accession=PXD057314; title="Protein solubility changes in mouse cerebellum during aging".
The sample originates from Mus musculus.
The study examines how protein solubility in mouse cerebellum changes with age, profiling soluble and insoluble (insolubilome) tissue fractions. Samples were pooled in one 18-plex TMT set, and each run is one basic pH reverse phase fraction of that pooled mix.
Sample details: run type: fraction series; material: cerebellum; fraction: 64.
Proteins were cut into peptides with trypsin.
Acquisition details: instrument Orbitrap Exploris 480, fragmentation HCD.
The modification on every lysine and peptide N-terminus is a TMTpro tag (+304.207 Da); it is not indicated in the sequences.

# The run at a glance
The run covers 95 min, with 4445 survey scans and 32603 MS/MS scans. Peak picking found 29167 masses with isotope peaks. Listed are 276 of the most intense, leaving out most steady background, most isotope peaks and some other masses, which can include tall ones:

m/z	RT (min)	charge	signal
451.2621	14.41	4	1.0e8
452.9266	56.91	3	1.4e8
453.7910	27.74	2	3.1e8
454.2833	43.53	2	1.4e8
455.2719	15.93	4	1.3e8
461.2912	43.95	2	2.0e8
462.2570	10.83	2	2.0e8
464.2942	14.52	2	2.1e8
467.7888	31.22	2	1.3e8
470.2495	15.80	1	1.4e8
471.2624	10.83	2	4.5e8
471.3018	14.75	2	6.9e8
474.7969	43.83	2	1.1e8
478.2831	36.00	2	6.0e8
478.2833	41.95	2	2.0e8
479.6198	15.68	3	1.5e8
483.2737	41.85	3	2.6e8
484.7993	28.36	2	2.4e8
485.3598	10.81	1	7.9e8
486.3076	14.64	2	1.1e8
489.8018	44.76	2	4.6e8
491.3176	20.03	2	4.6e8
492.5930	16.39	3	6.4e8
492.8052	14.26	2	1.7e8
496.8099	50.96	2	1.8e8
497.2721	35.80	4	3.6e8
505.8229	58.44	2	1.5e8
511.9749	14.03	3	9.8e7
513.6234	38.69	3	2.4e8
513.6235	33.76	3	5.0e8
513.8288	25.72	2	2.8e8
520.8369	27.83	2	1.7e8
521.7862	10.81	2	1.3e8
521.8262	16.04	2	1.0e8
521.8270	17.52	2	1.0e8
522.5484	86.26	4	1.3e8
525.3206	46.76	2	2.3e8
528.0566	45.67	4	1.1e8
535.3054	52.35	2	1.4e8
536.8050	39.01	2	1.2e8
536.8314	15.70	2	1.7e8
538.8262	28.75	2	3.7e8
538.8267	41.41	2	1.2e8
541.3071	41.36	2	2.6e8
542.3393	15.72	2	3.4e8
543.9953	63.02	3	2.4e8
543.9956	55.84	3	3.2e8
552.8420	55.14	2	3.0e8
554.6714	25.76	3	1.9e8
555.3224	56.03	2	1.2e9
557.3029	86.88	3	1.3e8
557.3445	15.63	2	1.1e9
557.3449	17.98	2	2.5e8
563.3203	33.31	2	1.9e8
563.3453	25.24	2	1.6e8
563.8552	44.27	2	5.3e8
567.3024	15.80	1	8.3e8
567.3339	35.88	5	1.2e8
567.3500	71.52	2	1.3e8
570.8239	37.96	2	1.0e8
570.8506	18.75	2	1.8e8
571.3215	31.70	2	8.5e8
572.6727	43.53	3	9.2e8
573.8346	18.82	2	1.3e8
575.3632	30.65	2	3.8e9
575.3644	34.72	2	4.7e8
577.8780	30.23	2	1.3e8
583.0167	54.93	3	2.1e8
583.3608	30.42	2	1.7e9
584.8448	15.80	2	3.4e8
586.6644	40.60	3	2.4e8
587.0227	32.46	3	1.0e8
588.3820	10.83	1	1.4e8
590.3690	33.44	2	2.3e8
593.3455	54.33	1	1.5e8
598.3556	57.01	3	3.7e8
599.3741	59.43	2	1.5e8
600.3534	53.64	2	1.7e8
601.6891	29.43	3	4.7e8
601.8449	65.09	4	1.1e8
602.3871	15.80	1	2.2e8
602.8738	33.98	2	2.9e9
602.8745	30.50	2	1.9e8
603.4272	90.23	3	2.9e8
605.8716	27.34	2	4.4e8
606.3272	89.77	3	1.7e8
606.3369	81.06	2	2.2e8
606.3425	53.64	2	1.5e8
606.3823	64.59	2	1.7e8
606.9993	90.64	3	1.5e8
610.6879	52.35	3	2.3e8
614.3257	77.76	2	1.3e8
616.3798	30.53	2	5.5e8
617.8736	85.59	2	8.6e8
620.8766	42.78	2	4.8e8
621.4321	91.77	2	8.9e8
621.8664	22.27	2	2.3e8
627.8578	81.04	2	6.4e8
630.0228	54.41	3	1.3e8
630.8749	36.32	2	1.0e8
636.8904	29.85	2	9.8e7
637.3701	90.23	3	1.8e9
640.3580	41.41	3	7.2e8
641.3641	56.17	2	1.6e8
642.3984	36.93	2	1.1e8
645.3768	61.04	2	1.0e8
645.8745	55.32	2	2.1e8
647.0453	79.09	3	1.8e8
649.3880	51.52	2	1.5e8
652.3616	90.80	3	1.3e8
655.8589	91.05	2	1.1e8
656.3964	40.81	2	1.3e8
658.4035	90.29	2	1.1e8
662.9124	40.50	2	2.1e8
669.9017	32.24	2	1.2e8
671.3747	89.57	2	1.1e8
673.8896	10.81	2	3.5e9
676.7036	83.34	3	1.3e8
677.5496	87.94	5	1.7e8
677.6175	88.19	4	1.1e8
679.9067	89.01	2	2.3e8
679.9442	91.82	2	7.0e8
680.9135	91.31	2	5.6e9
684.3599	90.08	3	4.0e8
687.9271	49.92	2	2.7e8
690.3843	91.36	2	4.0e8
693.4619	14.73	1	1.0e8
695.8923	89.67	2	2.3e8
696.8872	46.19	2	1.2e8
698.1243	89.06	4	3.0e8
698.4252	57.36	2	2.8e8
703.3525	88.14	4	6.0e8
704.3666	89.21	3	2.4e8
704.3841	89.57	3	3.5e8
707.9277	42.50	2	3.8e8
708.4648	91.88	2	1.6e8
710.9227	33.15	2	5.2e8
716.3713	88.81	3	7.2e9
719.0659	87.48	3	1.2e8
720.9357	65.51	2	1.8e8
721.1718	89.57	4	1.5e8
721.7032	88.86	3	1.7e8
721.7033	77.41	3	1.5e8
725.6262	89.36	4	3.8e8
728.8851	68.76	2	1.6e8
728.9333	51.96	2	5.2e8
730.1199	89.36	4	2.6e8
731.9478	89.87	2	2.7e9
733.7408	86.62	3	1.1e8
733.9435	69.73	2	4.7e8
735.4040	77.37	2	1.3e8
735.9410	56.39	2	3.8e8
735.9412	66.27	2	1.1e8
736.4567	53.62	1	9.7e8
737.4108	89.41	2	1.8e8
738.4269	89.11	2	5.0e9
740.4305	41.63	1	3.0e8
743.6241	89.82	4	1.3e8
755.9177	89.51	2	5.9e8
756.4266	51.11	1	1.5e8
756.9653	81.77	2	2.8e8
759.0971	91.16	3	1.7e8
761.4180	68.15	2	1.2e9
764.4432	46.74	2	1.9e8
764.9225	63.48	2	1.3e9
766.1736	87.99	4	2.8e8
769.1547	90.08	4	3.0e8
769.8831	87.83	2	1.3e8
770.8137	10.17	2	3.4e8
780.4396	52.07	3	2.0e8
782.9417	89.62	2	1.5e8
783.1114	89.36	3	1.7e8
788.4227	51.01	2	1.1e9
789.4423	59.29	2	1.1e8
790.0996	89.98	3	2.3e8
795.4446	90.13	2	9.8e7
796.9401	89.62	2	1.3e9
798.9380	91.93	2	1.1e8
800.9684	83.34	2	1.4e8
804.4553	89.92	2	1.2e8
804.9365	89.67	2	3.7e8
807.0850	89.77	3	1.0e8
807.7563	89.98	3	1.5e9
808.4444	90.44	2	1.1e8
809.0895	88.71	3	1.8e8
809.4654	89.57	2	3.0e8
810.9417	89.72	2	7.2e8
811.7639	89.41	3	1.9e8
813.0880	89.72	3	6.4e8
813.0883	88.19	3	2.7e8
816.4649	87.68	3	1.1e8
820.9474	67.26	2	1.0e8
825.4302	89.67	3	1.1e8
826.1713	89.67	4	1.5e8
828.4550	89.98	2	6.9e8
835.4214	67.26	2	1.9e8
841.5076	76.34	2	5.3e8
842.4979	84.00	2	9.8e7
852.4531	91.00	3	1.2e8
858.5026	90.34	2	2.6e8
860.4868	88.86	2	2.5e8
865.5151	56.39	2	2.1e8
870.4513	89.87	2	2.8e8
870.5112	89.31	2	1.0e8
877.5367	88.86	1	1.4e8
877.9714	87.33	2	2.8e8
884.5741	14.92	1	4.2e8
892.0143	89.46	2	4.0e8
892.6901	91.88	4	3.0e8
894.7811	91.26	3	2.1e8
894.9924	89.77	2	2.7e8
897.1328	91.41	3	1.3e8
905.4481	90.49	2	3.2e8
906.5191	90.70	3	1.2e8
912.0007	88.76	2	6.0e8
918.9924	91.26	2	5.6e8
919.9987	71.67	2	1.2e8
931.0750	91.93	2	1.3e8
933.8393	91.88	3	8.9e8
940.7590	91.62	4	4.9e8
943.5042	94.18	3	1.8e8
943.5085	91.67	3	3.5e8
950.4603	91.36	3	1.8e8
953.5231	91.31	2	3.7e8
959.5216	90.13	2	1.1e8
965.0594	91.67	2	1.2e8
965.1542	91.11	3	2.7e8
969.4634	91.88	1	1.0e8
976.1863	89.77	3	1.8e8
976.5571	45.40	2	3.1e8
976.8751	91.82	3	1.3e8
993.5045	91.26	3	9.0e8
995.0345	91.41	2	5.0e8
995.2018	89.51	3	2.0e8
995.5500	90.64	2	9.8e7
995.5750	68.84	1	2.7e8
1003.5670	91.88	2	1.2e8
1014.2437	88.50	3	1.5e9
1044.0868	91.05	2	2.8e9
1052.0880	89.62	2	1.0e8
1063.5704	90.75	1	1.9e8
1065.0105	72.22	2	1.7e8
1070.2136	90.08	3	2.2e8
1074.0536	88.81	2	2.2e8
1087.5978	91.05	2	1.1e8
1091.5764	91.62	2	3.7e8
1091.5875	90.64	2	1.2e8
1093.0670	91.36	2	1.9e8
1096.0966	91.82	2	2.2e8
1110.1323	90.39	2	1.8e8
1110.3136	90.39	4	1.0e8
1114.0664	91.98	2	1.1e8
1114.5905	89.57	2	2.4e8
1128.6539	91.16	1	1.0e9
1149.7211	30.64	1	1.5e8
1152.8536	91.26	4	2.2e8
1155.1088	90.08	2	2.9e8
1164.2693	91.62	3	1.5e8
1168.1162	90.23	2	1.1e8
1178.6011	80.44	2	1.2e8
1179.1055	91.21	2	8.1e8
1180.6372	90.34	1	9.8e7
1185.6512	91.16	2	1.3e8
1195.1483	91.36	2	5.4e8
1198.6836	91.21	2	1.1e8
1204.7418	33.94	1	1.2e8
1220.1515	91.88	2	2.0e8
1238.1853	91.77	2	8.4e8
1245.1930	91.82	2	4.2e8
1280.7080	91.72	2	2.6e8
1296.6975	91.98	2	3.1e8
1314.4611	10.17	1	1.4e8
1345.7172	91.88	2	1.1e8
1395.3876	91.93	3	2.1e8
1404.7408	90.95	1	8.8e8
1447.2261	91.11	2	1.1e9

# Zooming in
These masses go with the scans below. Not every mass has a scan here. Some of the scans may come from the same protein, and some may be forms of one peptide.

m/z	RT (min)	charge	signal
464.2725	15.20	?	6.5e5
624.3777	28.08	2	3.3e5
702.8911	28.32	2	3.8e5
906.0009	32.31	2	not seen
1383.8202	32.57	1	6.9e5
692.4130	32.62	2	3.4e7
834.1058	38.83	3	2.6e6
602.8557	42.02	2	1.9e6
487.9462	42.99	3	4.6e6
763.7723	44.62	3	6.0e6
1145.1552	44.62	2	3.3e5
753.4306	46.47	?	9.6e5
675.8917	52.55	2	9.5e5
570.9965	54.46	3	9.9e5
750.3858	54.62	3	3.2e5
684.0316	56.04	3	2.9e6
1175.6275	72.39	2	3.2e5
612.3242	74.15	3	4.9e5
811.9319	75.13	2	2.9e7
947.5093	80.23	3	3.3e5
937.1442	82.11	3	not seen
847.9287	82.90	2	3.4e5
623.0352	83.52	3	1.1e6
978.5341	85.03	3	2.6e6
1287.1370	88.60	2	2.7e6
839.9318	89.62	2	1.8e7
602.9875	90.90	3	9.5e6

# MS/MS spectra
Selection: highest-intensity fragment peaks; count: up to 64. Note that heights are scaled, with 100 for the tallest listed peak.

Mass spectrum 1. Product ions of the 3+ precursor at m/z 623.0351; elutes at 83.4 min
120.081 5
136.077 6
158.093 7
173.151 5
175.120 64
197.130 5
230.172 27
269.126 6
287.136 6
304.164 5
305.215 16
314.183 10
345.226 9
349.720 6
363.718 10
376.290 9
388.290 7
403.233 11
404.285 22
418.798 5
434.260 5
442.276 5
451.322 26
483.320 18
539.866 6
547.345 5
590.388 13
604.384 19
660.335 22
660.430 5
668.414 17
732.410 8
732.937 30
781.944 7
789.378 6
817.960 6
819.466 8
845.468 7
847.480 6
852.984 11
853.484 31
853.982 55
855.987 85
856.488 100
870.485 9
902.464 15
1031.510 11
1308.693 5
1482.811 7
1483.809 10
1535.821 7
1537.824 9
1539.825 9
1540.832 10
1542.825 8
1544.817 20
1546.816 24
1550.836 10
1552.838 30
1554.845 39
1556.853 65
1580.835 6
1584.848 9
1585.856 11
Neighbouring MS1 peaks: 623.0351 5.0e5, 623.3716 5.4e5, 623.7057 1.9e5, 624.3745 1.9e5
Peak annotations:
m/z 175.120: y1
m/z 732.937: b7++
m/z 404.285: b1
m/z 660.335: y5
m/z 604.384: b5++
m/z 483.320: b3++
m/z 668.414: b6++
m/z 305.215: intact tag
m/z 902.464: y7
m/z 1031.510: y8
m/z 403.233: y3
m/z 376.290: a1
m/z 732.410: y9++
m/z 158.093: y1-NH3
m/z 287.136: y2-NH3
m/z 789.378: y6
m/z 539.866: b4++
m/z 304.164: y2
m/z 418.798: b2++
Proposed peptides:
* VKELEQEVER - high, 99%
Source protein: tRNA pseudouridine(38/39) synthase (Pus3, Q9JI38)

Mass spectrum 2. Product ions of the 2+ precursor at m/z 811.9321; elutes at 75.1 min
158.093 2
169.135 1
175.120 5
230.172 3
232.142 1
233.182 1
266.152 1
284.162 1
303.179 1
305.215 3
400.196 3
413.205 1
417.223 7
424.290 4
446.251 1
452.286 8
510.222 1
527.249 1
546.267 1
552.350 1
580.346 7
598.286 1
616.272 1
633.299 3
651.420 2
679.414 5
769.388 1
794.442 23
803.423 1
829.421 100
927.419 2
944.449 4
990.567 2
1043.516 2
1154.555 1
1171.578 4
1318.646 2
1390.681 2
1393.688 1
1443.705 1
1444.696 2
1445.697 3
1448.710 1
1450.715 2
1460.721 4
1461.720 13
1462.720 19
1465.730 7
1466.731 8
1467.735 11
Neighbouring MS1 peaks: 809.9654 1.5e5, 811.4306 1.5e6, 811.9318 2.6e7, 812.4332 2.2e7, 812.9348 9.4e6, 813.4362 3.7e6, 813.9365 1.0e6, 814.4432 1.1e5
Peak annotations:
m/z 829.421: y8
m/z 794.442: b4
m/z 452.286: b1
m/z 580.346: b2
m/z 417.223: y4
m/z 679.414: b3
m/z 175.120: y1
m/z 944.449: y9
m/z 1171.578: y11
m/z 424.290: a1
m/z 633.299: y6
m/z 400.196: y4-NH3
m/z 305.215: intact tag
m/z 1043.516: y10
m/z 158.093: y1-NH3
m/z 990.567: b6
m/z 927.419: y9-NH3
m/z 651.420: a3
m/z 303.179: y3
m/z 546.267: y5
m/z 266.152: int. PVS-H2O
m/z 803.423: precursor-NH3++
m/z 413.205: int. PVSE
m/z 232.142: y2
m/z 552.350: a2
m/z 1154.555: y11-NH3
m/z 598.286: int. PVSENA
m/z 284.162: int. PVS
m/z 616.272: y6-NH3
m/z 527.249: int. PVSEN
Proposed peptides:
* FQVDPVSENAGR - high, 99%
Source protein: Solute carrier family 12 member 2 (Slc12a2, P55012)

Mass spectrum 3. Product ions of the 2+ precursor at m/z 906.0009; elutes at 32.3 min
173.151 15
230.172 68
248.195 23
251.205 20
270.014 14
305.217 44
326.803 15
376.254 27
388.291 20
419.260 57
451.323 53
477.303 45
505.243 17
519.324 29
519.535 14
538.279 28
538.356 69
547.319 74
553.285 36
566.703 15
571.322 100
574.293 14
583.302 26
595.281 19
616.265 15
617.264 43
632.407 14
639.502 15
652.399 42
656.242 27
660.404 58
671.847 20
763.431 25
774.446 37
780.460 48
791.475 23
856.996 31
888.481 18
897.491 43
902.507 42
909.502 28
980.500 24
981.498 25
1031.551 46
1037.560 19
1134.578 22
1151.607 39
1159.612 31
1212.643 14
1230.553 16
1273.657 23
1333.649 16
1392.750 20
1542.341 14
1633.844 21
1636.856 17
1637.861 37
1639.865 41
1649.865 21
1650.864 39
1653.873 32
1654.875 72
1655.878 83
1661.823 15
Peak annotations:
m/z 547.319: b2
m/z 538.356: y2
m/z 660.404: b3
m/z 419.260: b1
m/z 451.323: y1
m/z 780.460: y4
m/z 1031.551: b6
m/z 305.217: intact tag
m/z 897.491: precursor-NH3++
m/z 652.399: y3
m/z 902.507: b5
m/z 1151.607: y7
m/z 774.446: b4
m/z 1159.612: b7
m/z 519.324: a2
m/z 909.502: y5
m/z 763.431: y4-NH3
m/z 1273.657: b8
m/z 1134.578: y7-NH3
m/z 1392.750: y9
m/z 1037.560: y6
m/z 632.407: a3
Proposed peptides:
* NQLNQEQNSK - high, 99%
Source protein: Apoptosis-stimulating of p53 protein 1 (Ppp1r13b, Q62415)

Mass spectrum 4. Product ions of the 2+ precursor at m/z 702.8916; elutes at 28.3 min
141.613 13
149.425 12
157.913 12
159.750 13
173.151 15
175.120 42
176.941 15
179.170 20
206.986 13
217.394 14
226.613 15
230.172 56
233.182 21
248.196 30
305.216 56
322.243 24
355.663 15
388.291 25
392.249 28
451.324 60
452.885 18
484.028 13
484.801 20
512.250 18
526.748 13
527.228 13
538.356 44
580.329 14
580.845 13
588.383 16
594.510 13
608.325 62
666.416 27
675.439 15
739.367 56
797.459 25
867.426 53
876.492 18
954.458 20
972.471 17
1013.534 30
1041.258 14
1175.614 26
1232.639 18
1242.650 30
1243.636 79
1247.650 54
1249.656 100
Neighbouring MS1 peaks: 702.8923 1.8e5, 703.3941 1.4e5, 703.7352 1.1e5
Peak annotations:
m/z 608.325: b3
m/z 451.324: y1
m/z 739.367: b4
m/z 305.216: intact tag
m/z 867.426: b5
m/z 538.356: y2
m/z 1013.534: y6
m/z 392.249: b1
m/z 666.416: y3
m/z 797.459: y4
m/z 954.458: b6
m/z 580.329: a3
Proposed peptides:
* SSEMQSK - high, 98%
Source protein: Transcription factor 20 (Tcf20, Q9EPQ8)

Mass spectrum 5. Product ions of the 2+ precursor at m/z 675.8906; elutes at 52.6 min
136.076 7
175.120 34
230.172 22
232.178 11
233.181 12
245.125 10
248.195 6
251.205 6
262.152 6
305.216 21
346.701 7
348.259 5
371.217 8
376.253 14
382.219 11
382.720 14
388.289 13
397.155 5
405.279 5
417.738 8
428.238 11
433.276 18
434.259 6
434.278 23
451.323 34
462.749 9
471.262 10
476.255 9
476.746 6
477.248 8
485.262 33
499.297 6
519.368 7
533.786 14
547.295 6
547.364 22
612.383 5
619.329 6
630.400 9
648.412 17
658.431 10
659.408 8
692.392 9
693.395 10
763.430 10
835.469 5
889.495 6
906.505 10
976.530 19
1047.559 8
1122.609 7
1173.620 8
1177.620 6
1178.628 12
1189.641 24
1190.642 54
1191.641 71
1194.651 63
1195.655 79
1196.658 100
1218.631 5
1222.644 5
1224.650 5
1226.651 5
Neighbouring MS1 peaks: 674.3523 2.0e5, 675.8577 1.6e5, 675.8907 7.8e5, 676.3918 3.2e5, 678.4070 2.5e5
Peak annotations:
m/z 175.120: y1
m/z 305.216: intact tag
m/z 376.253: b1
m/z 763.430: b6
m/z 245.125: y2-NH3
m/z 692.392: b5
m/z 262.152: y2
m/z 499.297: y5-H2O
m/z 348.259: a1
Proposed peptides:
* ASSAAAAAALSR - fairly high, 90%
Source protein: E3 ubiquitin-protein ligase RNF169 (Rnf169, E9Q7F2)

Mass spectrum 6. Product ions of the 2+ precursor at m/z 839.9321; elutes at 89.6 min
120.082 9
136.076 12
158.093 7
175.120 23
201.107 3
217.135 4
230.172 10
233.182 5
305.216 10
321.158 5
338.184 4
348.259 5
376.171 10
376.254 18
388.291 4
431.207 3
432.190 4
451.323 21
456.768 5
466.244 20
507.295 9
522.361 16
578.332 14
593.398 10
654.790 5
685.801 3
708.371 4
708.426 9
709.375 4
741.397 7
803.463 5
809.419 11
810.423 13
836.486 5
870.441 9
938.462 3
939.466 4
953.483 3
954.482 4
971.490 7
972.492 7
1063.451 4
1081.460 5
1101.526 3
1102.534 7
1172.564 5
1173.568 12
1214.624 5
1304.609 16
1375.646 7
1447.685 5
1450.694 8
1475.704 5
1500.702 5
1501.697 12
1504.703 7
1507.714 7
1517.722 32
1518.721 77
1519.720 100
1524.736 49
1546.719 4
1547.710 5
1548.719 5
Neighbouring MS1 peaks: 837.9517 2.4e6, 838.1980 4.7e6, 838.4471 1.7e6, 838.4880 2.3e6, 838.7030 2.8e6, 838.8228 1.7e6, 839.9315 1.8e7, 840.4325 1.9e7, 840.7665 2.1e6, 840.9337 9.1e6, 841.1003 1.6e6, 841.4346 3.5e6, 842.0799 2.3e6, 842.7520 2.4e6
Peak annotations:
m/z 175.120: y1
m/z 466.244: y3
m/z 376.254: b1
m/z 578.332: b3
m/z 136.076: immonium Y
m/z 809.419: y6
m/z 305.216: intact tag
m/z 870.441: b5
m/z 507.295: b2
m/z 158.093: y1-NH3
m/z 972.492: b6 iso1
m/z 741.397: b4
m/z 971.490: b6
m/z 348.259: a1
m/z 321.158: y2-NH3
m/z 1172.564: y9
m/z 338.184: y2
m/z 939.466: y7 iso1
m/z 954.482: b6-H2O iso1
m/z 708.371: y5
m/z 938.462: y7
m/z 953.483: b6-H2O
m/z 1101.526: y8
Proposed peptides:
* AMAYETLEQYR - high, 99%
Source protein: Sperm-associated antigen 1 (Spag1, Q80ZX8)

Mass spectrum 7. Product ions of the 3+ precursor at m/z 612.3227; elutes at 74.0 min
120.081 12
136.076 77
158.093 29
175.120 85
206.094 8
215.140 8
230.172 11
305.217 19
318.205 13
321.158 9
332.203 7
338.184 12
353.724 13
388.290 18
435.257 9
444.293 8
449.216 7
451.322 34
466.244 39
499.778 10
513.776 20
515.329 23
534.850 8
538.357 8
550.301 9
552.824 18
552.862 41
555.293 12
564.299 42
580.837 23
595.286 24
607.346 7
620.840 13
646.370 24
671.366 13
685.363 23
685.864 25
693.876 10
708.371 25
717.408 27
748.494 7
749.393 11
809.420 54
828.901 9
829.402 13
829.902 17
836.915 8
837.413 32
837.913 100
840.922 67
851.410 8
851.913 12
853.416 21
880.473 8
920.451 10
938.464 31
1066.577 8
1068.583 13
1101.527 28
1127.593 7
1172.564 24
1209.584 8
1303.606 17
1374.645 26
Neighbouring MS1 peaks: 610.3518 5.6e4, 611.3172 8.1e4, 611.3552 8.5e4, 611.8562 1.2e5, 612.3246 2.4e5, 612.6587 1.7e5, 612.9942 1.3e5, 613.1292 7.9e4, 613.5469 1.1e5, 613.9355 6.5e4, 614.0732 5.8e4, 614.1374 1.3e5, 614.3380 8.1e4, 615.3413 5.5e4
Compared with scan 6, the neutral mass is about 156.10 Da heavier. Shared peaks include scan 6's y1, y2, y3, y5, y6, y7, y8 and y9. Shifted by that mass: that scan's b6 to 1127.593 (b7 here).
Peak annotations:
m/z 175.120: y1
m/z 136.076: immonium Y
m/z 809.420: y6
m/z 564.299: b7++
m/z 466.244: y3
m/z 938.464: y7
m/z 158.093: y1-NH3
m/z 1101.527: y8
m/z 717.408: b4-NH3
m/z 1374.645: y11
m/z 708.371: y5
m/z 685.864: b9++ iso1
m/z 595.286: y4
m/z 646.370: b3-NH3
m/z 1172.564: y9
m/z 515.329: b2-NH3
m/z 685.363: b9++
m/z 513.776: b6++
m/z 305.217: intact tag
m/z 1303.606: y10
m/z 620.840: b8++
m/z 555.293: b7-H2O++
m/z 338.184: y2
m/z 749.393: b10++
m/z 920.451: y7-H2O
m/z 321.158: y2-NH3
m/z 880.473: b5-NH3
m/z 215.140: int. TL
m/z 1127.593: b7
m/z 332.203: b3++
m/z 449.216: y3-NH3
Proposed peptides:
* RAMAYETLEQYR - high, 99%
Source protein: Sperm-associated antigen 1 (Spag1, Q80ZX8)

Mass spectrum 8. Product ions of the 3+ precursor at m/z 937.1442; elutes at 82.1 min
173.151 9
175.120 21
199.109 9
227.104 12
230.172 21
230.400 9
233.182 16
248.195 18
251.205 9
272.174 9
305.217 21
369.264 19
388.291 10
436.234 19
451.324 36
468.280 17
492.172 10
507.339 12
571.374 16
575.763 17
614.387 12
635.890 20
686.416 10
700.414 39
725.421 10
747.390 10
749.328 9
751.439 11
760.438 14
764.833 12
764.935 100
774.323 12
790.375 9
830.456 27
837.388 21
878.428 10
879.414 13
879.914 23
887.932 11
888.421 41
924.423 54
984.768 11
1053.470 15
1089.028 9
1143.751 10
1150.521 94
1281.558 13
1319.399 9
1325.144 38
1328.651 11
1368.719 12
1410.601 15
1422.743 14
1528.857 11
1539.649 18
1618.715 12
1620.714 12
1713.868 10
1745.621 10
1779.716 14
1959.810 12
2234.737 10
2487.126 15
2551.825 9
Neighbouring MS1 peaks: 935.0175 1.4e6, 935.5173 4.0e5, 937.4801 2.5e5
Peak annotations:
m/z 764.935: b7++
m/z 1150.521: y11
m/z 924.423: y9
m/z 700.414: b6++
m/z 830.456: b8++
m/z 175.120: y1
m/z 305.217: intact tag
m/z 837.388: y8
m/z 635.890: b5++
m/z 436.234: y3
m/z 369.264: b1++
m/z 1539.649: y14
m/z 575.763: y11++
m/z 571.374: b4++
m/z 1053.470: y10
m/z 1410.601: y13
m/z 1779.716: y16-NH3
m/z 1281.558: y12
m/z 507.339: b3++
m/z 227.104: int. PE
m/z 1959.810: y17
m/z 1528.857: b7
m/z 199.109: int. PE-CO
Proposed peptides:
* KIYQEEEMPESGAGSEFNR - high, 99%
Source protein: General transcription factor IIF subunit 1 (Gtf2f1, Q3THK3)

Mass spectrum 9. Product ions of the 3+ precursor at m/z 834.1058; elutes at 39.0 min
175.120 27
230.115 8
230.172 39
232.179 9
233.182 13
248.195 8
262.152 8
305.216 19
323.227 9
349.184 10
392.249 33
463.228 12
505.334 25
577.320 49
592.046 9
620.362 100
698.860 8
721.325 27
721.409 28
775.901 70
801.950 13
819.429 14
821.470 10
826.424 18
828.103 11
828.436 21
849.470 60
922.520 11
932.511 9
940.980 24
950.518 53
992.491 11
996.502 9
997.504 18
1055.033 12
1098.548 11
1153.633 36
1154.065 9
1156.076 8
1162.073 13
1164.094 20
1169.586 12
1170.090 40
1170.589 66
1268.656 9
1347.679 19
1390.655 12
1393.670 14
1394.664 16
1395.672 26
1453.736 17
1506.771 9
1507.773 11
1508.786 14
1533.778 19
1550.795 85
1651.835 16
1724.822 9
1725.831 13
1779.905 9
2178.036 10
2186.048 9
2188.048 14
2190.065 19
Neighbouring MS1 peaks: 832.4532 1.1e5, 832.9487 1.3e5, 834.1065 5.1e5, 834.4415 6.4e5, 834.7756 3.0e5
Peak annotations:
m/z 620.362: b3
m/z 1550.795: y13
m/z 775.901: y13++
m/z 849.470: b5
m/z 950.518: b6
m/z 577.320: y8++
m/z 1153.633: y8
m/z 392.249: b1
m/z 721.409: b4
m/z 175.120: y1
m/z 721.325: y7
m/z 505.334: b2
m/z 940.980: y16++
m/z 828.436: precursor-NH3+++
m/z 1533.778: y13-NH3
m/z 305.216: intact tag
m/z 1347.679: b11
m/z 826.424: y14++
m/z 1453.736: y12
m/z 1651.835: y14
m/z 1055.033: y18++
m/z 463.228: y4
m/z 922.520: a6
m/z 828.103: precursor-H2O+++
m/z 821.470: a5
m/z 349.184: y3
m/z 1268.656: y9
m/z 1779.905: y15
m/z 932.511: b6-H2O
m/z 262.152: y2
m/z 230.115: int. TQ
m/z 698.860: y11++
Proposed peptides:
* SIDTQTPGGADKGSNNSSR - high, 99%
Source protein: Protein FAM117B (Fam117b, Q3U3E2)

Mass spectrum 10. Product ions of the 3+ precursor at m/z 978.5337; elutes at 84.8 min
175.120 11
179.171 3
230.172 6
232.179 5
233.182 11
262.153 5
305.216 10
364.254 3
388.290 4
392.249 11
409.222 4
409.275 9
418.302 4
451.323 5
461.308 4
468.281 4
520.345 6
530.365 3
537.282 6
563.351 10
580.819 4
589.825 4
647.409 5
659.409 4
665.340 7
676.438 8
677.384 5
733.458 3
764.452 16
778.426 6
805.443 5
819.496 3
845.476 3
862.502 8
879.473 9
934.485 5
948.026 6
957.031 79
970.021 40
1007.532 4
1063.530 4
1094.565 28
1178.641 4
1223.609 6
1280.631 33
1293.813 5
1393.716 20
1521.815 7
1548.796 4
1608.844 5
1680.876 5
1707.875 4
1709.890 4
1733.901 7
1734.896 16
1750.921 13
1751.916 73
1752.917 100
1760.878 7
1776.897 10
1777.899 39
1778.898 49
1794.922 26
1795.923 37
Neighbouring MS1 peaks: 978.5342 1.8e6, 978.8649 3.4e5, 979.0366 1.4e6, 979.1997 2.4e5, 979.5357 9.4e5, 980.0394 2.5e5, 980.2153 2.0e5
Peak annotations:
m/z 764.452: y4
m/z 305.216: intact tag
m/z 1293.813: y6
m/z 805.443: b6
m/z 934.485: b7
m/z 451.323: y1
m/z 647.409: y6++
m/z 677.384: b4
m/z 418.302: b1
m/z 1063.530: b8
Proposed peptides:
* LGSDGAEESM[Oxidation]ETLPKPSEK - fairly high, 90%
Source protein: Nucleolar RNA helicase 2 (Ddx21, Q9JIK5)

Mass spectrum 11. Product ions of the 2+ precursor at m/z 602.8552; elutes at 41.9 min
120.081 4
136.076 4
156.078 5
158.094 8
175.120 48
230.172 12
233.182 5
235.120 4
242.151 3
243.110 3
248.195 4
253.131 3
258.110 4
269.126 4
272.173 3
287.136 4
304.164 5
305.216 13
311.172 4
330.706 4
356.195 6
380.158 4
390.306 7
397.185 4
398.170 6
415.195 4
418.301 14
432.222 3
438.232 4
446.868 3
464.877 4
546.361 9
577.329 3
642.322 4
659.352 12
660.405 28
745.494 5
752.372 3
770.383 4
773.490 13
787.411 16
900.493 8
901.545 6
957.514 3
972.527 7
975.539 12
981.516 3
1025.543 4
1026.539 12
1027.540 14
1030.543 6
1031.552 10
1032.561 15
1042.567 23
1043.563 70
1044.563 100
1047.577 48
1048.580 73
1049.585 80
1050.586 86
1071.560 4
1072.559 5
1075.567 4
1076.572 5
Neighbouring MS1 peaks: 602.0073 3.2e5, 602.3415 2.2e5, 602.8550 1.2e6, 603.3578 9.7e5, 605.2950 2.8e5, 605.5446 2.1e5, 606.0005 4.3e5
Peak annotations:
m/z 175.120: y1
m/z 660.405: b4
m/z 787.411: y7
m/z 418.301: b1
m/z 773.490: b5
m/z 305.216: intact tag
m/z 659.352: y6
m/z 546.361: b2
m/z 158.094: y1-NH3
m/z 390.306: a1
m/z 901.545: b6
m/z 356.195: int. QGGL
m/z 304.164: y2
m/z 745.494: a5
m/z 415.195: y3-NH3
m/z 770.383: y7-NH3
m/z 642.322: y6-NH3
m/z 287.136: y2-NH3
m/z 432.222: y3
m/z 243.110: int. QGG
Proposed peptides:
* LQGGLQER - high, 99%
Source protein: Nucleolar RNA helicase 2 (Ddx21, Q9JIK5)

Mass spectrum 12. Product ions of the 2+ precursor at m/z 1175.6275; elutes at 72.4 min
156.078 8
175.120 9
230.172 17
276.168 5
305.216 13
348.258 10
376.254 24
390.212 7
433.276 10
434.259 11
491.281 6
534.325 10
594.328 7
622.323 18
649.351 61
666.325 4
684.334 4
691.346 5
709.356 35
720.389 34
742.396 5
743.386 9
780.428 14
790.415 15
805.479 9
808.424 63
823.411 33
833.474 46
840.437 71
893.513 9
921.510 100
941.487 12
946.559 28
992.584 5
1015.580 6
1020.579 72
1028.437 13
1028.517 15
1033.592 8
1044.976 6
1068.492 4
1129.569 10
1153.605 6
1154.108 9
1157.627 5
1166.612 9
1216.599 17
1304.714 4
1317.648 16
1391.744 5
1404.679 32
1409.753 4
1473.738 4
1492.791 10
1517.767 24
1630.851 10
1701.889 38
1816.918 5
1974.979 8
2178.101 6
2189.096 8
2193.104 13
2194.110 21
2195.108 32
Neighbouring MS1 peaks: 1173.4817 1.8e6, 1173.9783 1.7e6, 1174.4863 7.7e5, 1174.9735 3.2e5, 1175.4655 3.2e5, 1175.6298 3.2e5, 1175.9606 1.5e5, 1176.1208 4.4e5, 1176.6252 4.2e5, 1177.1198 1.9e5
Peak annotations:
m/z 840.437: y7
m/z 649.351: b4
m/z 833.474: b6
m/z 1701.889: y16
m/z 720.389: b5
m/z 823.411: y7-NH3
m/z 1404.679: y13
m/z 946.559: b7
m/z 1517.767: y14
m/z 376.254: b1
m/z 1216.599: y11
m/z 1317.648: y12
m/z 1028.517: y9
m/z 305.216: intact tag
m/z 941.487: y8
m/z 433.276: b2
m/z 1630.851: y15
m/z 1492.791: b13-H2O
m/z 1129.569: y10
m/z 534.325: b3
m/z 348.258: a1
m/z 1166.612: precursor-H2O++
m/z 743.386: y6
m/z 175.120: y1
m/z 805.479: a6
m/z 1974.979: y19
m/z 1033.592: b8
m/z 390.212: y3
m/z 1015.580: b8-H2O
m/z 1391.744: b12-H2O
m/z 1816.918: y17
m/z 276.168: y2
m/z 666.325: int. PPQQNT
m/z 1304.714: b11-H2O
m/z 1409.753: b12
Proposed peptides:
* AGTDALLSTSTSTPPQQNTR - fairly high, 90%
Source protein: Tau-tubulin kinase 1 (Ttbk1, Q6PCN3)

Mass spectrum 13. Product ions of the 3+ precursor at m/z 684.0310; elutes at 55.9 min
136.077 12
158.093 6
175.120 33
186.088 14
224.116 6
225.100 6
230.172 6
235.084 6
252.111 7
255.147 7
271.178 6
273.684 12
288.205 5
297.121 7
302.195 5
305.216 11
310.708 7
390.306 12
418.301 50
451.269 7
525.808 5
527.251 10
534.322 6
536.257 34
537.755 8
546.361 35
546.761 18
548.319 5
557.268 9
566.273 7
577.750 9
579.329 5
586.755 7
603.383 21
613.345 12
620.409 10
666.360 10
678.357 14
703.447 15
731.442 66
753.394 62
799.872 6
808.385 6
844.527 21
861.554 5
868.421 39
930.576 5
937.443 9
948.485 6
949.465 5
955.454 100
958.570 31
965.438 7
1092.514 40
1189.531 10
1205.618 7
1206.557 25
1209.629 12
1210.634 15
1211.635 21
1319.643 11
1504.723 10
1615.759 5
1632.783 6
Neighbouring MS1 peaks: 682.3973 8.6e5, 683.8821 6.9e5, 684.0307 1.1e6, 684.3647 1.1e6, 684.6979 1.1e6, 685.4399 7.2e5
Peak annotations:
m/z 955.454: y8
m/z 731.442: b4
m/z 753.394: y6
m/z 418.301: b1
m/z 1092.514: y9
m/z 868.421: y7
m/z 546.361: b2
m/z 175.120: y1
m/z 958.570: b6
m/z 1206.557: y10
m/z 603.383: b3
m/z 844.527: b5
m/z 546.761: y9++
m/z 703.447: a4
m/z 186.088: int. QG
m/z 678.357: precursor-NH3+++
m/z 390.306: a1
m/z 136.077: immonium Y
m/z 1319.643: y11
m/z 305.216: intact tag
m/z 1189.531: y10-NH3
m/z 666.360: y5
m/z 1504.723: y13
m/z 937.443: y8-H2O
m/z 537.755: y9-H2O++
m/z 252.111: int. NH
m/z 451.269: y3
m/z 808.385: y14-NH3++
m/z 225.100: int. HS
m/z 224.116: int. NH-CO
m/z 1632.783: y14
m/z 271.178: y2-NH3
m/z 158.093: y1-NH3
m/z 579.329: y4
m/z 930.576: a6
m/z 548.319: b7++
m/z 288.205: y2
m/z 1615.759: y14-NH3
Proposed peptides:
* IQGQLNHSDSSQYIR - high, 99%
Source protein: Ecotropic viral integration site 5 like (Evi5l, H3BKQ3)

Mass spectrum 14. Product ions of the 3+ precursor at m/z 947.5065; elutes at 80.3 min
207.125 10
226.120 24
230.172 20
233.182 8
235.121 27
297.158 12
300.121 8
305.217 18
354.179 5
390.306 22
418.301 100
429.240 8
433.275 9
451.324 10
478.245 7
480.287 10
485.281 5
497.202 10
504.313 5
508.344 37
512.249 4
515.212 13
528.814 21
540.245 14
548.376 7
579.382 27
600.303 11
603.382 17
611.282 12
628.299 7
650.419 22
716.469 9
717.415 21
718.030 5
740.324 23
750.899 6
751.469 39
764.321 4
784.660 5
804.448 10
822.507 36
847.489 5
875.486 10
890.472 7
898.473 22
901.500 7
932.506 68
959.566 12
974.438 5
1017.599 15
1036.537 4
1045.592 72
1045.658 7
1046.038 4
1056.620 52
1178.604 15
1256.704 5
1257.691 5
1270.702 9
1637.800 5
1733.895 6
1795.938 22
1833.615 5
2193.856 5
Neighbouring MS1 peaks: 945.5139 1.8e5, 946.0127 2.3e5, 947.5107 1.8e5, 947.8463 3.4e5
Peak annotations:
m/z 418.301: b1
m/z 1045.592: b8
m/z 932.506: b7
m/z 1056.620: y8
m/z 751.469: y5
m/z 508.344: y2
m/z 822.507: y6
m/z 579.382: y3
m/z 235.121: int. PH
m/z 226.120: int. PQ
m/z 650.419: y4
m/z 1795.938: y16
m/z 898.473: y16++
m/z 390.306: a1
m/z 528.814: y8++
m/z 717.415: b4
m/z 305.217: intact tag
m/z 1017.599: a8
m/z 540.245: int. PQAGGE
m/z 515.212: int. PSDSAG
m/z 959.566: y7
m/z 297.158: int. PQA
m/z 480.287: y7++
m/z 451.324: y1
m/z 804.448: b5
m/z 875.486: b6
m/z 207.125: int. PH-CO
m/z 1270.702: b10
m/z 300.121: int. PSD
m/z 478.245: int. PHATA
m/z 354.179: int. PQAG
m/z 847.489: a6
m/z 1256.704: y10
m/z 1036.537: b19-H2O++
Proposed peptides:
* LPSDSAGIPQAGGEAEPHATAAGK - fairly high, 90%
Source protein: Zinc finger and BTB domain-containing protein 18 (Zbtb18, Q9WUK6)

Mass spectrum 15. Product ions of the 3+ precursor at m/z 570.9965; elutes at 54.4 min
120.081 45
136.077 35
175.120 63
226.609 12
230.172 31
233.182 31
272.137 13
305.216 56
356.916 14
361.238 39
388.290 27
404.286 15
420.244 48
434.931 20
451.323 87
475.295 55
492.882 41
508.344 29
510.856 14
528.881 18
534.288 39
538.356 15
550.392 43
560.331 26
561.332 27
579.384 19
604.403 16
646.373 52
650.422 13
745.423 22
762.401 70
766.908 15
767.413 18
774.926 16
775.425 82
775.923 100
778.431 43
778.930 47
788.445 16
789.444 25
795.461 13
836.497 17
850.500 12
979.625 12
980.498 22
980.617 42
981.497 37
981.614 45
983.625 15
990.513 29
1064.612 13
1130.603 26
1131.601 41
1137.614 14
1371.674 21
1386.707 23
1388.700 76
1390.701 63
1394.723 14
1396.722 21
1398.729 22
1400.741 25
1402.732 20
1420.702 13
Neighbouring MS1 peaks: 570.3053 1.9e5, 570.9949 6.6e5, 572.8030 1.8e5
Peak annotations:
m/z 762.401: b5
m/z 175.120: y1
m/z 305.216: intact tag
m/z 475.295: y5++
m/z 646.373: y9++
m/z 420.244: b1
m/z 534.288: b3
m/z 361.238: y3++
m/z 990.513: b7
m/z 836.497: y4
m/z 272.137: y2-NH3
m/z 1064.612: y6
Proposed peptides:
* DGGLDLDKNR - high, 99%
Source protein: Rho guanine nucleotide exchange factor 17 (Arhgef17, Q80U35)

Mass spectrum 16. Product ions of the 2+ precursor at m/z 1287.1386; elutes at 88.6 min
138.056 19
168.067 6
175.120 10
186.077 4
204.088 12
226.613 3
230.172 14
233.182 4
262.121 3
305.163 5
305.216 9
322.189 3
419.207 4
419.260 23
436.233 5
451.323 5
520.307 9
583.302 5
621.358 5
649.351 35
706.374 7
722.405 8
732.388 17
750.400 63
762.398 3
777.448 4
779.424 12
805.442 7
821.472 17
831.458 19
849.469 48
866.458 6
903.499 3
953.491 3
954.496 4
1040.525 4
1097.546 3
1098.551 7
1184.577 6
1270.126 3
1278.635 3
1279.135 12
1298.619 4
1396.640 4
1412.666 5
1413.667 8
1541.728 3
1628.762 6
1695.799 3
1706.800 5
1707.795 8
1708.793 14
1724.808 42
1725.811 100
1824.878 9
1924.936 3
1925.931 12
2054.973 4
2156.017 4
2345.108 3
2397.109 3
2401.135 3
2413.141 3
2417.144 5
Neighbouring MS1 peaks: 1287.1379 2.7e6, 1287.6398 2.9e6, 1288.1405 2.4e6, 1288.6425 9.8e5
Peak annotations:
m/z 750.400: b4
m/z 849.469: b5
m/z 1724.808: y16
m/z 649.351: b3
m/z 419.260: b1
m/z 831.458: b5-H2O
m/z 821.472: a5
m/z 732.388: b4-H2O
m/z 1708.793: y16-H2O iso2
m/z 779.424: y6
m/z 175.120: y1
m/z 305.216: intact tag
m/z 520.307: b2
m/z 1413.667: y13 iso1
m/z 1707.795: y16-H2O iso1
m/z 722.405: a4
m/z 866.458: y7
m/z 1184.577: y11
m/z 436.233: y3
m/z 621.358: a3
m/z 1412.666: y13
m/z 305.163: y2-NH3
m/z 1706.800: y16-H2O
m/z 583.302: y4
m/z 1040.525: y9
m/z 954.496: y8 iso1
m/z 419.207: y3-NH3
m/z 1298.619: y12
m/z 953.491: y8
m/z 1097.546: y10
m/z 1278.635: precursor-NH3++
m/z 262.121: int. FN
m/z 762.398: y6-NH3
m/z 322.189: y2
m/z 1924.936: y18
Proposed peptides:
* NTETVPSQNNSGSSSPVFNFR - high, 99%
Source protein: Calmodulin-regulated spectrin-associated protein 3 (Camsap3, Q80VC9)

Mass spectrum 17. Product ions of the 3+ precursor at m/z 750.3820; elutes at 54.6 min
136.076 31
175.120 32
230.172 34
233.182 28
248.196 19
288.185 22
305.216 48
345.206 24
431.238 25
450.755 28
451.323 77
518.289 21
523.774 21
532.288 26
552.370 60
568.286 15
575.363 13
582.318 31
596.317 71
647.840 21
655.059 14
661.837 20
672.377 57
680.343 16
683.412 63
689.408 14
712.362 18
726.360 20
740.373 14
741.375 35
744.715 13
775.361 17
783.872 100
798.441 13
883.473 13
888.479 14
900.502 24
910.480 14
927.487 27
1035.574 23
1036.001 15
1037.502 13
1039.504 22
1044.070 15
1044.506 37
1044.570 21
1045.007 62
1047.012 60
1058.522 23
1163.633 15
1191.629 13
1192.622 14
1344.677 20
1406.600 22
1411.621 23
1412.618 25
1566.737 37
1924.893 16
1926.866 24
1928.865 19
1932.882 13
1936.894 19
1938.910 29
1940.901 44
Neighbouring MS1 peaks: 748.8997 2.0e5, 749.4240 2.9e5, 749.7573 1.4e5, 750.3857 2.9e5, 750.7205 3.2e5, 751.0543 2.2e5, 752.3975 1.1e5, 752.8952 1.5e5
Peak annotations:
m/z 783.872: b10++
m/z 451.323: y1
m/z 596.317: b7++
m/z 683.412: y3
m/z 552.370: y2
m/z 672.377: b3-NH3
m/z 305.216: intact tag
m/z 1566.737: b10
m/z 136.076: immonium Y
m/z 450.755: b5++
m/z 927.487: y5
m/z 532.288: b6++
m/z 345.206: b3++
m/z 900.502: b5
m/z 1058.522: y6
m/z 288.185: b2++
m/z 523.774: b6-NH3++
m/z 661.837: b8++
m/z 726.360: b9++
m/z 775.361: b10-NH3++
m/z 1163.633: a7
m/z 689.408: b3
m/z 798.441: y4
m/z 1191.629: b7
m/z 744.715: precursor-NH3+++
m/z 575.363: b2
m/z 883.473: b5-NH3
Proposed peptides:
* NRNPNYQMEDMTK - fairly high, 90%
Source protein: Zinc finger protein 106 (Znf106, O88466)

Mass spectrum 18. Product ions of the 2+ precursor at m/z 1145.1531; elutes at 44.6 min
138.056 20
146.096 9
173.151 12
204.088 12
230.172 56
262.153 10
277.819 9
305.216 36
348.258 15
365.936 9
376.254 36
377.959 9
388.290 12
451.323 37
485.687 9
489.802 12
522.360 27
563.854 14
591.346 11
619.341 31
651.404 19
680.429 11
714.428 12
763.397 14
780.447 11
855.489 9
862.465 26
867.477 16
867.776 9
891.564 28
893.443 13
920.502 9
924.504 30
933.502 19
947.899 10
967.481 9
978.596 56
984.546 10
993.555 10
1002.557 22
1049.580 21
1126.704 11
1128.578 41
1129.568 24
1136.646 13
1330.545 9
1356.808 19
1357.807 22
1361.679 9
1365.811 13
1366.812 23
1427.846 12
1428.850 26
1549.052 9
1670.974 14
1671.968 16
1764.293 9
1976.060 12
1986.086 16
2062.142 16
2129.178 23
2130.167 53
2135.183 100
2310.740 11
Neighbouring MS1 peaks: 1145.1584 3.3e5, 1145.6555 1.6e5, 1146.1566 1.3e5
Peak annotations:
m/z 451.323: y1
m/z 376.254: b1
m/z 305.216: intact tag
m/z 619.341: b4
m/z 924.504: y6
m/z 522.360: y2
m/z 862.465: b7
m/z 1357.807: y7 iso1
m/z 933.502: b8
m/z 1356.808: y7
m/z 651.404: y3
m/z 1671.968: y11 iso1
m/z 867.477: y5
m/z 348.258: a1
m/z 763.397: b6
m/z 1670.974: y11
m/z 1136.646: precursor-NH3++
m/z 1365.811: b9
m/z 1427.846: y8
m/z 714.428: y8++
m/z 591.346: a4
m/z 780.447: y4
m/z 920.502: y13-NH3++
Proposed peptides:
* AGGESGVAKGSEEAK - high, 99%
Source protein: Solute carrier family 12 member 2 (Slc12a2, P55012)

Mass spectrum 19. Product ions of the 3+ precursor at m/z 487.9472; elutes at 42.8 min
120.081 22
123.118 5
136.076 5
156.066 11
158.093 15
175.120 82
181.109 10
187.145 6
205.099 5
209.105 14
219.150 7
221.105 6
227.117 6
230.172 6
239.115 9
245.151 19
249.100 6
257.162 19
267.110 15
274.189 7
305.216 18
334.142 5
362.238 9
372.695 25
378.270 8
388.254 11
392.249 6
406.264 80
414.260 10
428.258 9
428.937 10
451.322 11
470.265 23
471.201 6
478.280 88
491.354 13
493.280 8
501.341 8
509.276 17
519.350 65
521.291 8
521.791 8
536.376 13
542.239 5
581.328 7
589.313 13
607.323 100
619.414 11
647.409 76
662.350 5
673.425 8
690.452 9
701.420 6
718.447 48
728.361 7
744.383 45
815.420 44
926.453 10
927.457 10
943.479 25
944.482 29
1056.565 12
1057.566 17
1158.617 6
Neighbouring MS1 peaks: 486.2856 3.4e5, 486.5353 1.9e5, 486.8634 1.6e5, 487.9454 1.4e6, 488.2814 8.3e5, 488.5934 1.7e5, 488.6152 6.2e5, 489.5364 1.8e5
Peak annotations:
m/z 607.323: y5
m/z 478.280: y4
m/z 175.120: y1
m/z 406.264: b1
m/z 647.409: b3
m/z 519.350: b2
m/z 718.447: b4
m/z 744.383: y6
m/z 815.420: y7
m/z 944.482: y8 iso1
m/z 943.479: y8
m/z 372.695: y6++
m/z 120.081: immonium F
m/z 257.162: y2-NH3
m/z 305.216: intact tag
m/z 267.110: int. HE
m/z 158.093: y1-NH3
m/z 209.105: int. AH
m/z 589.313: y5-H2O
m/z 491.354: a2
m/z 1056.565: y9
m/z 619.414: a3
m/z 181.109: int. AH-CO
m/z 927.457: y8-NH3 iso1
m/z 926.453: y8-NH3
m/z 428.258: b5++
m/z 690.452: a4
m/z 239.115: int. HE-CO
m/z 521.791: b7++ iso1
m/z 521.291: b7++
m/z 501.341: b2-H2O
m/z 378.270: a1
m/z 274.189: y2
m/z 249.100: int. HE-H2O
m/z 471.201: int. HEGF
m/z 701.420: b4-NH3
m/z 334.142: int. EGF
m/z 205.099: int. GF
Proposed peptides:
* TIQAHEGFVR - high, 99%
Source protein: DDB1- and CUL4-associated factor 13 (Dcaf13, Q6PAC3)

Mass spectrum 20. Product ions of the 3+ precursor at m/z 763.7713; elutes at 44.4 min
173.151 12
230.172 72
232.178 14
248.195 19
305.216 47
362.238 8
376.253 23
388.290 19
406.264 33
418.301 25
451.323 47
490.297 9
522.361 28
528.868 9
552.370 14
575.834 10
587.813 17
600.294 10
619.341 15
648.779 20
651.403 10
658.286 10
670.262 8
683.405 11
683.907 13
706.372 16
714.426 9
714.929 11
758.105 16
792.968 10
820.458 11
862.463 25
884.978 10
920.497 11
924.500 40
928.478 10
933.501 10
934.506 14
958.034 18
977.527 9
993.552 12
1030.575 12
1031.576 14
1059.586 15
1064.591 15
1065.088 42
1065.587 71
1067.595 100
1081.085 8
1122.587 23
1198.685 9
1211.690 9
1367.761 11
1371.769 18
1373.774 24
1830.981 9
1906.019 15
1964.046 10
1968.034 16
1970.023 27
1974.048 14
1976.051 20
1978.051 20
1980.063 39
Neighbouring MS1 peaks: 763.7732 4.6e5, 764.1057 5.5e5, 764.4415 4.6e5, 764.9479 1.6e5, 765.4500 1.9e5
The same neutral mass as scan 18, at another charge and at about the same time. Recurring here: that scan's b4, b7, b8, y1, y2, y3, y6 and y8++.
Peak annotations:
m/z 305.216: intact tag
m/z 451.323: y1
m/z 924.500: y6
m/z 522.361: y2
m/z 862.463: b7
m/z 376.253: b1
m/z 706.372: b5
m/z 619.341: b4
m/z 683.907: b9++ iso1
m/z 683.405: b9++
m/z 920.497: y13-NH3++
m/z 714.929: y8++ iso1
m/z 651.403: y3
m/z 933.501: b8
m/z 490.297: b3
m/z 714.426: y8++
Proposed peptides:
* AGGESGVAKGSEEAK - high, 99%
Source protein: Solute carrier family 12 member 2 (Slc12a2, P55012)

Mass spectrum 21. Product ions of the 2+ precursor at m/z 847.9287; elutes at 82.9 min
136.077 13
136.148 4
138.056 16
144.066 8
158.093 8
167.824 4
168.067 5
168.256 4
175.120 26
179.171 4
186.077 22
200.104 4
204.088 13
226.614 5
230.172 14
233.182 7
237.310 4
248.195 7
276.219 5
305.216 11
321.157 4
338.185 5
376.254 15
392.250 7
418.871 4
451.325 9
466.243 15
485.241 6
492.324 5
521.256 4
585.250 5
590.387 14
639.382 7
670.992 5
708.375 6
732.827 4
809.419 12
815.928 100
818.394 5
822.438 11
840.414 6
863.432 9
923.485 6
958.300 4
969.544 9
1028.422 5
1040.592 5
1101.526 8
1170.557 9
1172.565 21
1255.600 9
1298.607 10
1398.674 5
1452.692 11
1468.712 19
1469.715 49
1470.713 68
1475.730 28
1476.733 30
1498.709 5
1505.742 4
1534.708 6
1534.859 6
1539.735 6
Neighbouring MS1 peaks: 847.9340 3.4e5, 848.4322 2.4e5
Against scan 6, this peptide measures about 15.99 Da heavier. The peaks in common include that scan's b1, y1, y2, y3, y5, y6, y8 and y9.
Peak annotations:
m/z 815.928: precursor-CH4SO++
m/z 175.120: y1
m/z 1172.565: y9
m/z 376.254: b1
m/z 466.243: y3
m/z 136.077: immonium Y
m/z 809.419: y6
m/z 822.438: b5-CH4SO
m/z 305.216: intact tag
m/z 1255.600: y10-CH4SO
m/z 158.093: y1-NH3
m/z 1101.526: y8
m/z 708.375: y5
m/z 923.485: b6-CH4SO
m/z 338.185: y2
m/z 321.157: y2-NH3
Proposed peptides:
* AM[Oxidation]AYETLEQYR - high, 99%
Source protein: Sperm-associated antigen 1 (Spag1, Q80ZX8)

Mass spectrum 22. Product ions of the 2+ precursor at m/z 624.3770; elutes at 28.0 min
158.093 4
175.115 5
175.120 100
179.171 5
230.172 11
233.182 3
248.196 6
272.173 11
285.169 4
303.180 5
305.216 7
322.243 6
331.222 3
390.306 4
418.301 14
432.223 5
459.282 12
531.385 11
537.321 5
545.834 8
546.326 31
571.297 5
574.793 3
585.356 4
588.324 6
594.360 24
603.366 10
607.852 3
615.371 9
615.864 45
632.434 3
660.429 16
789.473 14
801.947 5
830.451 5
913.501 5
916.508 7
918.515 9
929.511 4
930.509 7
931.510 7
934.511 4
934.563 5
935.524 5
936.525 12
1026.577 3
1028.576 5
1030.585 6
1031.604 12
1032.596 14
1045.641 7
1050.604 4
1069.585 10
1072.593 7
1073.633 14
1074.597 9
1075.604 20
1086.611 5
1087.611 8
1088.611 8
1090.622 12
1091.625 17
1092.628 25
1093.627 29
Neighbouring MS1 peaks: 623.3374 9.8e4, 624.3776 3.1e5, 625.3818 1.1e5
Peak annotations:
m/z 175.120: y1
m/z 615.864: precursor-NH3++
m/z 660.429: b3
m/z 789.473: b4
m/z 418.301: b1
m/z 1073.633: b6
m/z 459.282: y3
m/z 531.385: b2
m/z 615.371: precursor-H2O++
m/z 305.216: intact tag
m/z 1045.641: a6
m/z 588.324: y4
m/z 537.321: b6++
m/z 571.297: y4-NH3
m/z 830.451: y6
m/z 158.093: y1-NH3
m/z 390.306: a1
m/z 632.434: a3
m/z 331.222: y2
Proposed peptides:
* LLEEQRR - fairly high, 95%
Source protein: Cullin-1 (Cul1, Q9WTX6)

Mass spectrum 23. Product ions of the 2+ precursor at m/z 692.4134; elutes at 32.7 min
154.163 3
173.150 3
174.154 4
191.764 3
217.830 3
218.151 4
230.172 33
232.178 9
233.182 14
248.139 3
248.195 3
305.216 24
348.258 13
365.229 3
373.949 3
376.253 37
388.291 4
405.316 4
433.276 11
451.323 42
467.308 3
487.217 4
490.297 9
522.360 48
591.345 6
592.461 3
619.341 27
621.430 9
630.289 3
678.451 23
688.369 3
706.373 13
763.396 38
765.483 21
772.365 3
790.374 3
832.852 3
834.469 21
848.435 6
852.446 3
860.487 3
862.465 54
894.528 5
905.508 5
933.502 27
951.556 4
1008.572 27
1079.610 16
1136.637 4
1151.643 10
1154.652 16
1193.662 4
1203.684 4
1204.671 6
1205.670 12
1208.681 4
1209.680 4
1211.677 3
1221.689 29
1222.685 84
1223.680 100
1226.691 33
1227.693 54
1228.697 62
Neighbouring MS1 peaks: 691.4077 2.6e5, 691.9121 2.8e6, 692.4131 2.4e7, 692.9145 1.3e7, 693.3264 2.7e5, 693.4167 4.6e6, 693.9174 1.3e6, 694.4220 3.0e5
Compared with scan 18, the neutral mass is about 905.48 Da lighter. Shared peaks include scan 18's b1, b4, b6, b7, b8, y1 and y2. Moved by the same mass: scan 18's y11 to 765.483 (y5 here).
Peak annotations:
m/z 862.465: b7
m/z 522.360: y2
m/z 451.323: y1
m/z 763.396: b6
m/z 376.253: b1
m/z 1008.572: y8
m/z 619.341: b4
m/z 933.502: b8
m/z 305.216: intact tag
m/z 678.451: y4
m/z 765.483: y5
m/z 834.469: a7
m/z 706.373: b5
m/z 348.258: a1
m/z 433.276: b2
m/z 490.297: b3
m/z 621.430: y3
m/z 591.345: a4
m/z 894.528: y6
m/z 905.508: a8
m/z 951.556: y7
m/z 688.369: b5-H2O
Proposed peptides:
* AGGESGVAK - high, 99%
Source protein: Solute carrier family 12 member 2 (Slc12a2, P55012)

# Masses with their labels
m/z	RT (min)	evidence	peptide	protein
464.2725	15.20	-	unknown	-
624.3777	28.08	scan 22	LLEEQRR	Cul1
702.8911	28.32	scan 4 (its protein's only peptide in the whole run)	SSEMQSK	Tcf20 (rests on one peptide)
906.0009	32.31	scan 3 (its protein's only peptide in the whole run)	NQLNQEQNSK	Ppp1r13b (rests on one peptide)
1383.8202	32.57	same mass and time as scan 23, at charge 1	AGGESGVAK	Slc12a2
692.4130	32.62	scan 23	AGGESGVAK	Slc12a2
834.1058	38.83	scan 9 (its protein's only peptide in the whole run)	SIDTQTPGGADKGSNNSSR	Fam117b (rests on one peptide)
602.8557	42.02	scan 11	LQGGLQER	Ddx21
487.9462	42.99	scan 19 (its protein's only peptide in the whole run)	TIQAHEGFVR	Dcaf13 (rests on one peptide)
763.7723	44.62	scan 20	AGGESGVAKGSEEAK	Slc12a2
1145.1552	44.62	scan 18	AGGESGVAKGSEEAK	Slc12a2
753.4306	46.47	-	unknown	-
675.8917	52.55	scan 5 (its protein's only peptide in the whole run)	ASSAAAAAALSR	Rnf169 (rests on one peptide)
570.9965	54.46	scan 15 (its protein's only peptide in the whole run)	DGGLDLDKNR	Arhgef17 (rests on one peptide)
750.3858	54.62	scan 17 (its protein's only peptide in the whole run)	NRNPNYQMEDMTK	Znf106 (rests on one peptide)
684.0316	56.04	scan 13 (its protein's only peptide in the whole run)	IQGQLNHSDSSQYIR	Evi5l (rests on one peptide)
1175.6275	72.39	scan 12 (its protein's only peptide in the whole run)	AGTDALLSTSTSTPPQQNTR	Ttbk1 (rests on one peptide)
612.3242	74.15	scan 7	RAMAYETLEQYR	Spag1
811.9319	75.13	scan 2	FQVDPVSENAGR	Slc12a2
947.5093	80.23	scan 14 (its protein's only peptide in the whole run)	LPSDSAGIPQAGGEAEPHATAAGK	Zbtb18 (rests on one peptide)
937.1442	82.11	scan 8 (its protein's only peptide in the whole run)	KIYQEEEMPESGAGSEFNR	Gtf2f1 (rests on one peptide)
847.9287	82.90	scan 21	AM[Oxidation]AYETLEQYR	Spag1
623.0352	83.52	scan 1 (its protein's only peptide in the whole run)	VKELEQEVER	Pus3 (rests on one peptide)
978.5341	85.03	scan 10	LGSDGAEESM[Oxidation]ETLPKPSEK	Ddx21
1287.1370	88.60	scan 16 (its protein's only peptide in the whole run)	NTETVPSQNNSGSSSPVFNFR	Camsap3 (rests on one peptide)
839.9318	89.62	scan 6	AMAYETLEQYR	Spag1
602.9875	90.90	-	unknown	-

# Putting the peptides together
- Scans 2, 18, 20 and 23: 3 peptides of Solute carrier family 12 member 2 (Slc12a2, P55012). These scans cover residues 78-89 and 117-131 of its 1205 residues.
- Scans 6, 7 and 21: 2 peptides of Sperm-associated antigen 1 (Spag1, Q80ZX8). These scans cover residues 512-523 of its 901 residues.
- Scans 10 and 11: 2 peptides of Nucleolar RNA helicase 2 (Ddx21, Q9JIK5). These scans cover residues 11-29 and 320-327 of its 851 residues.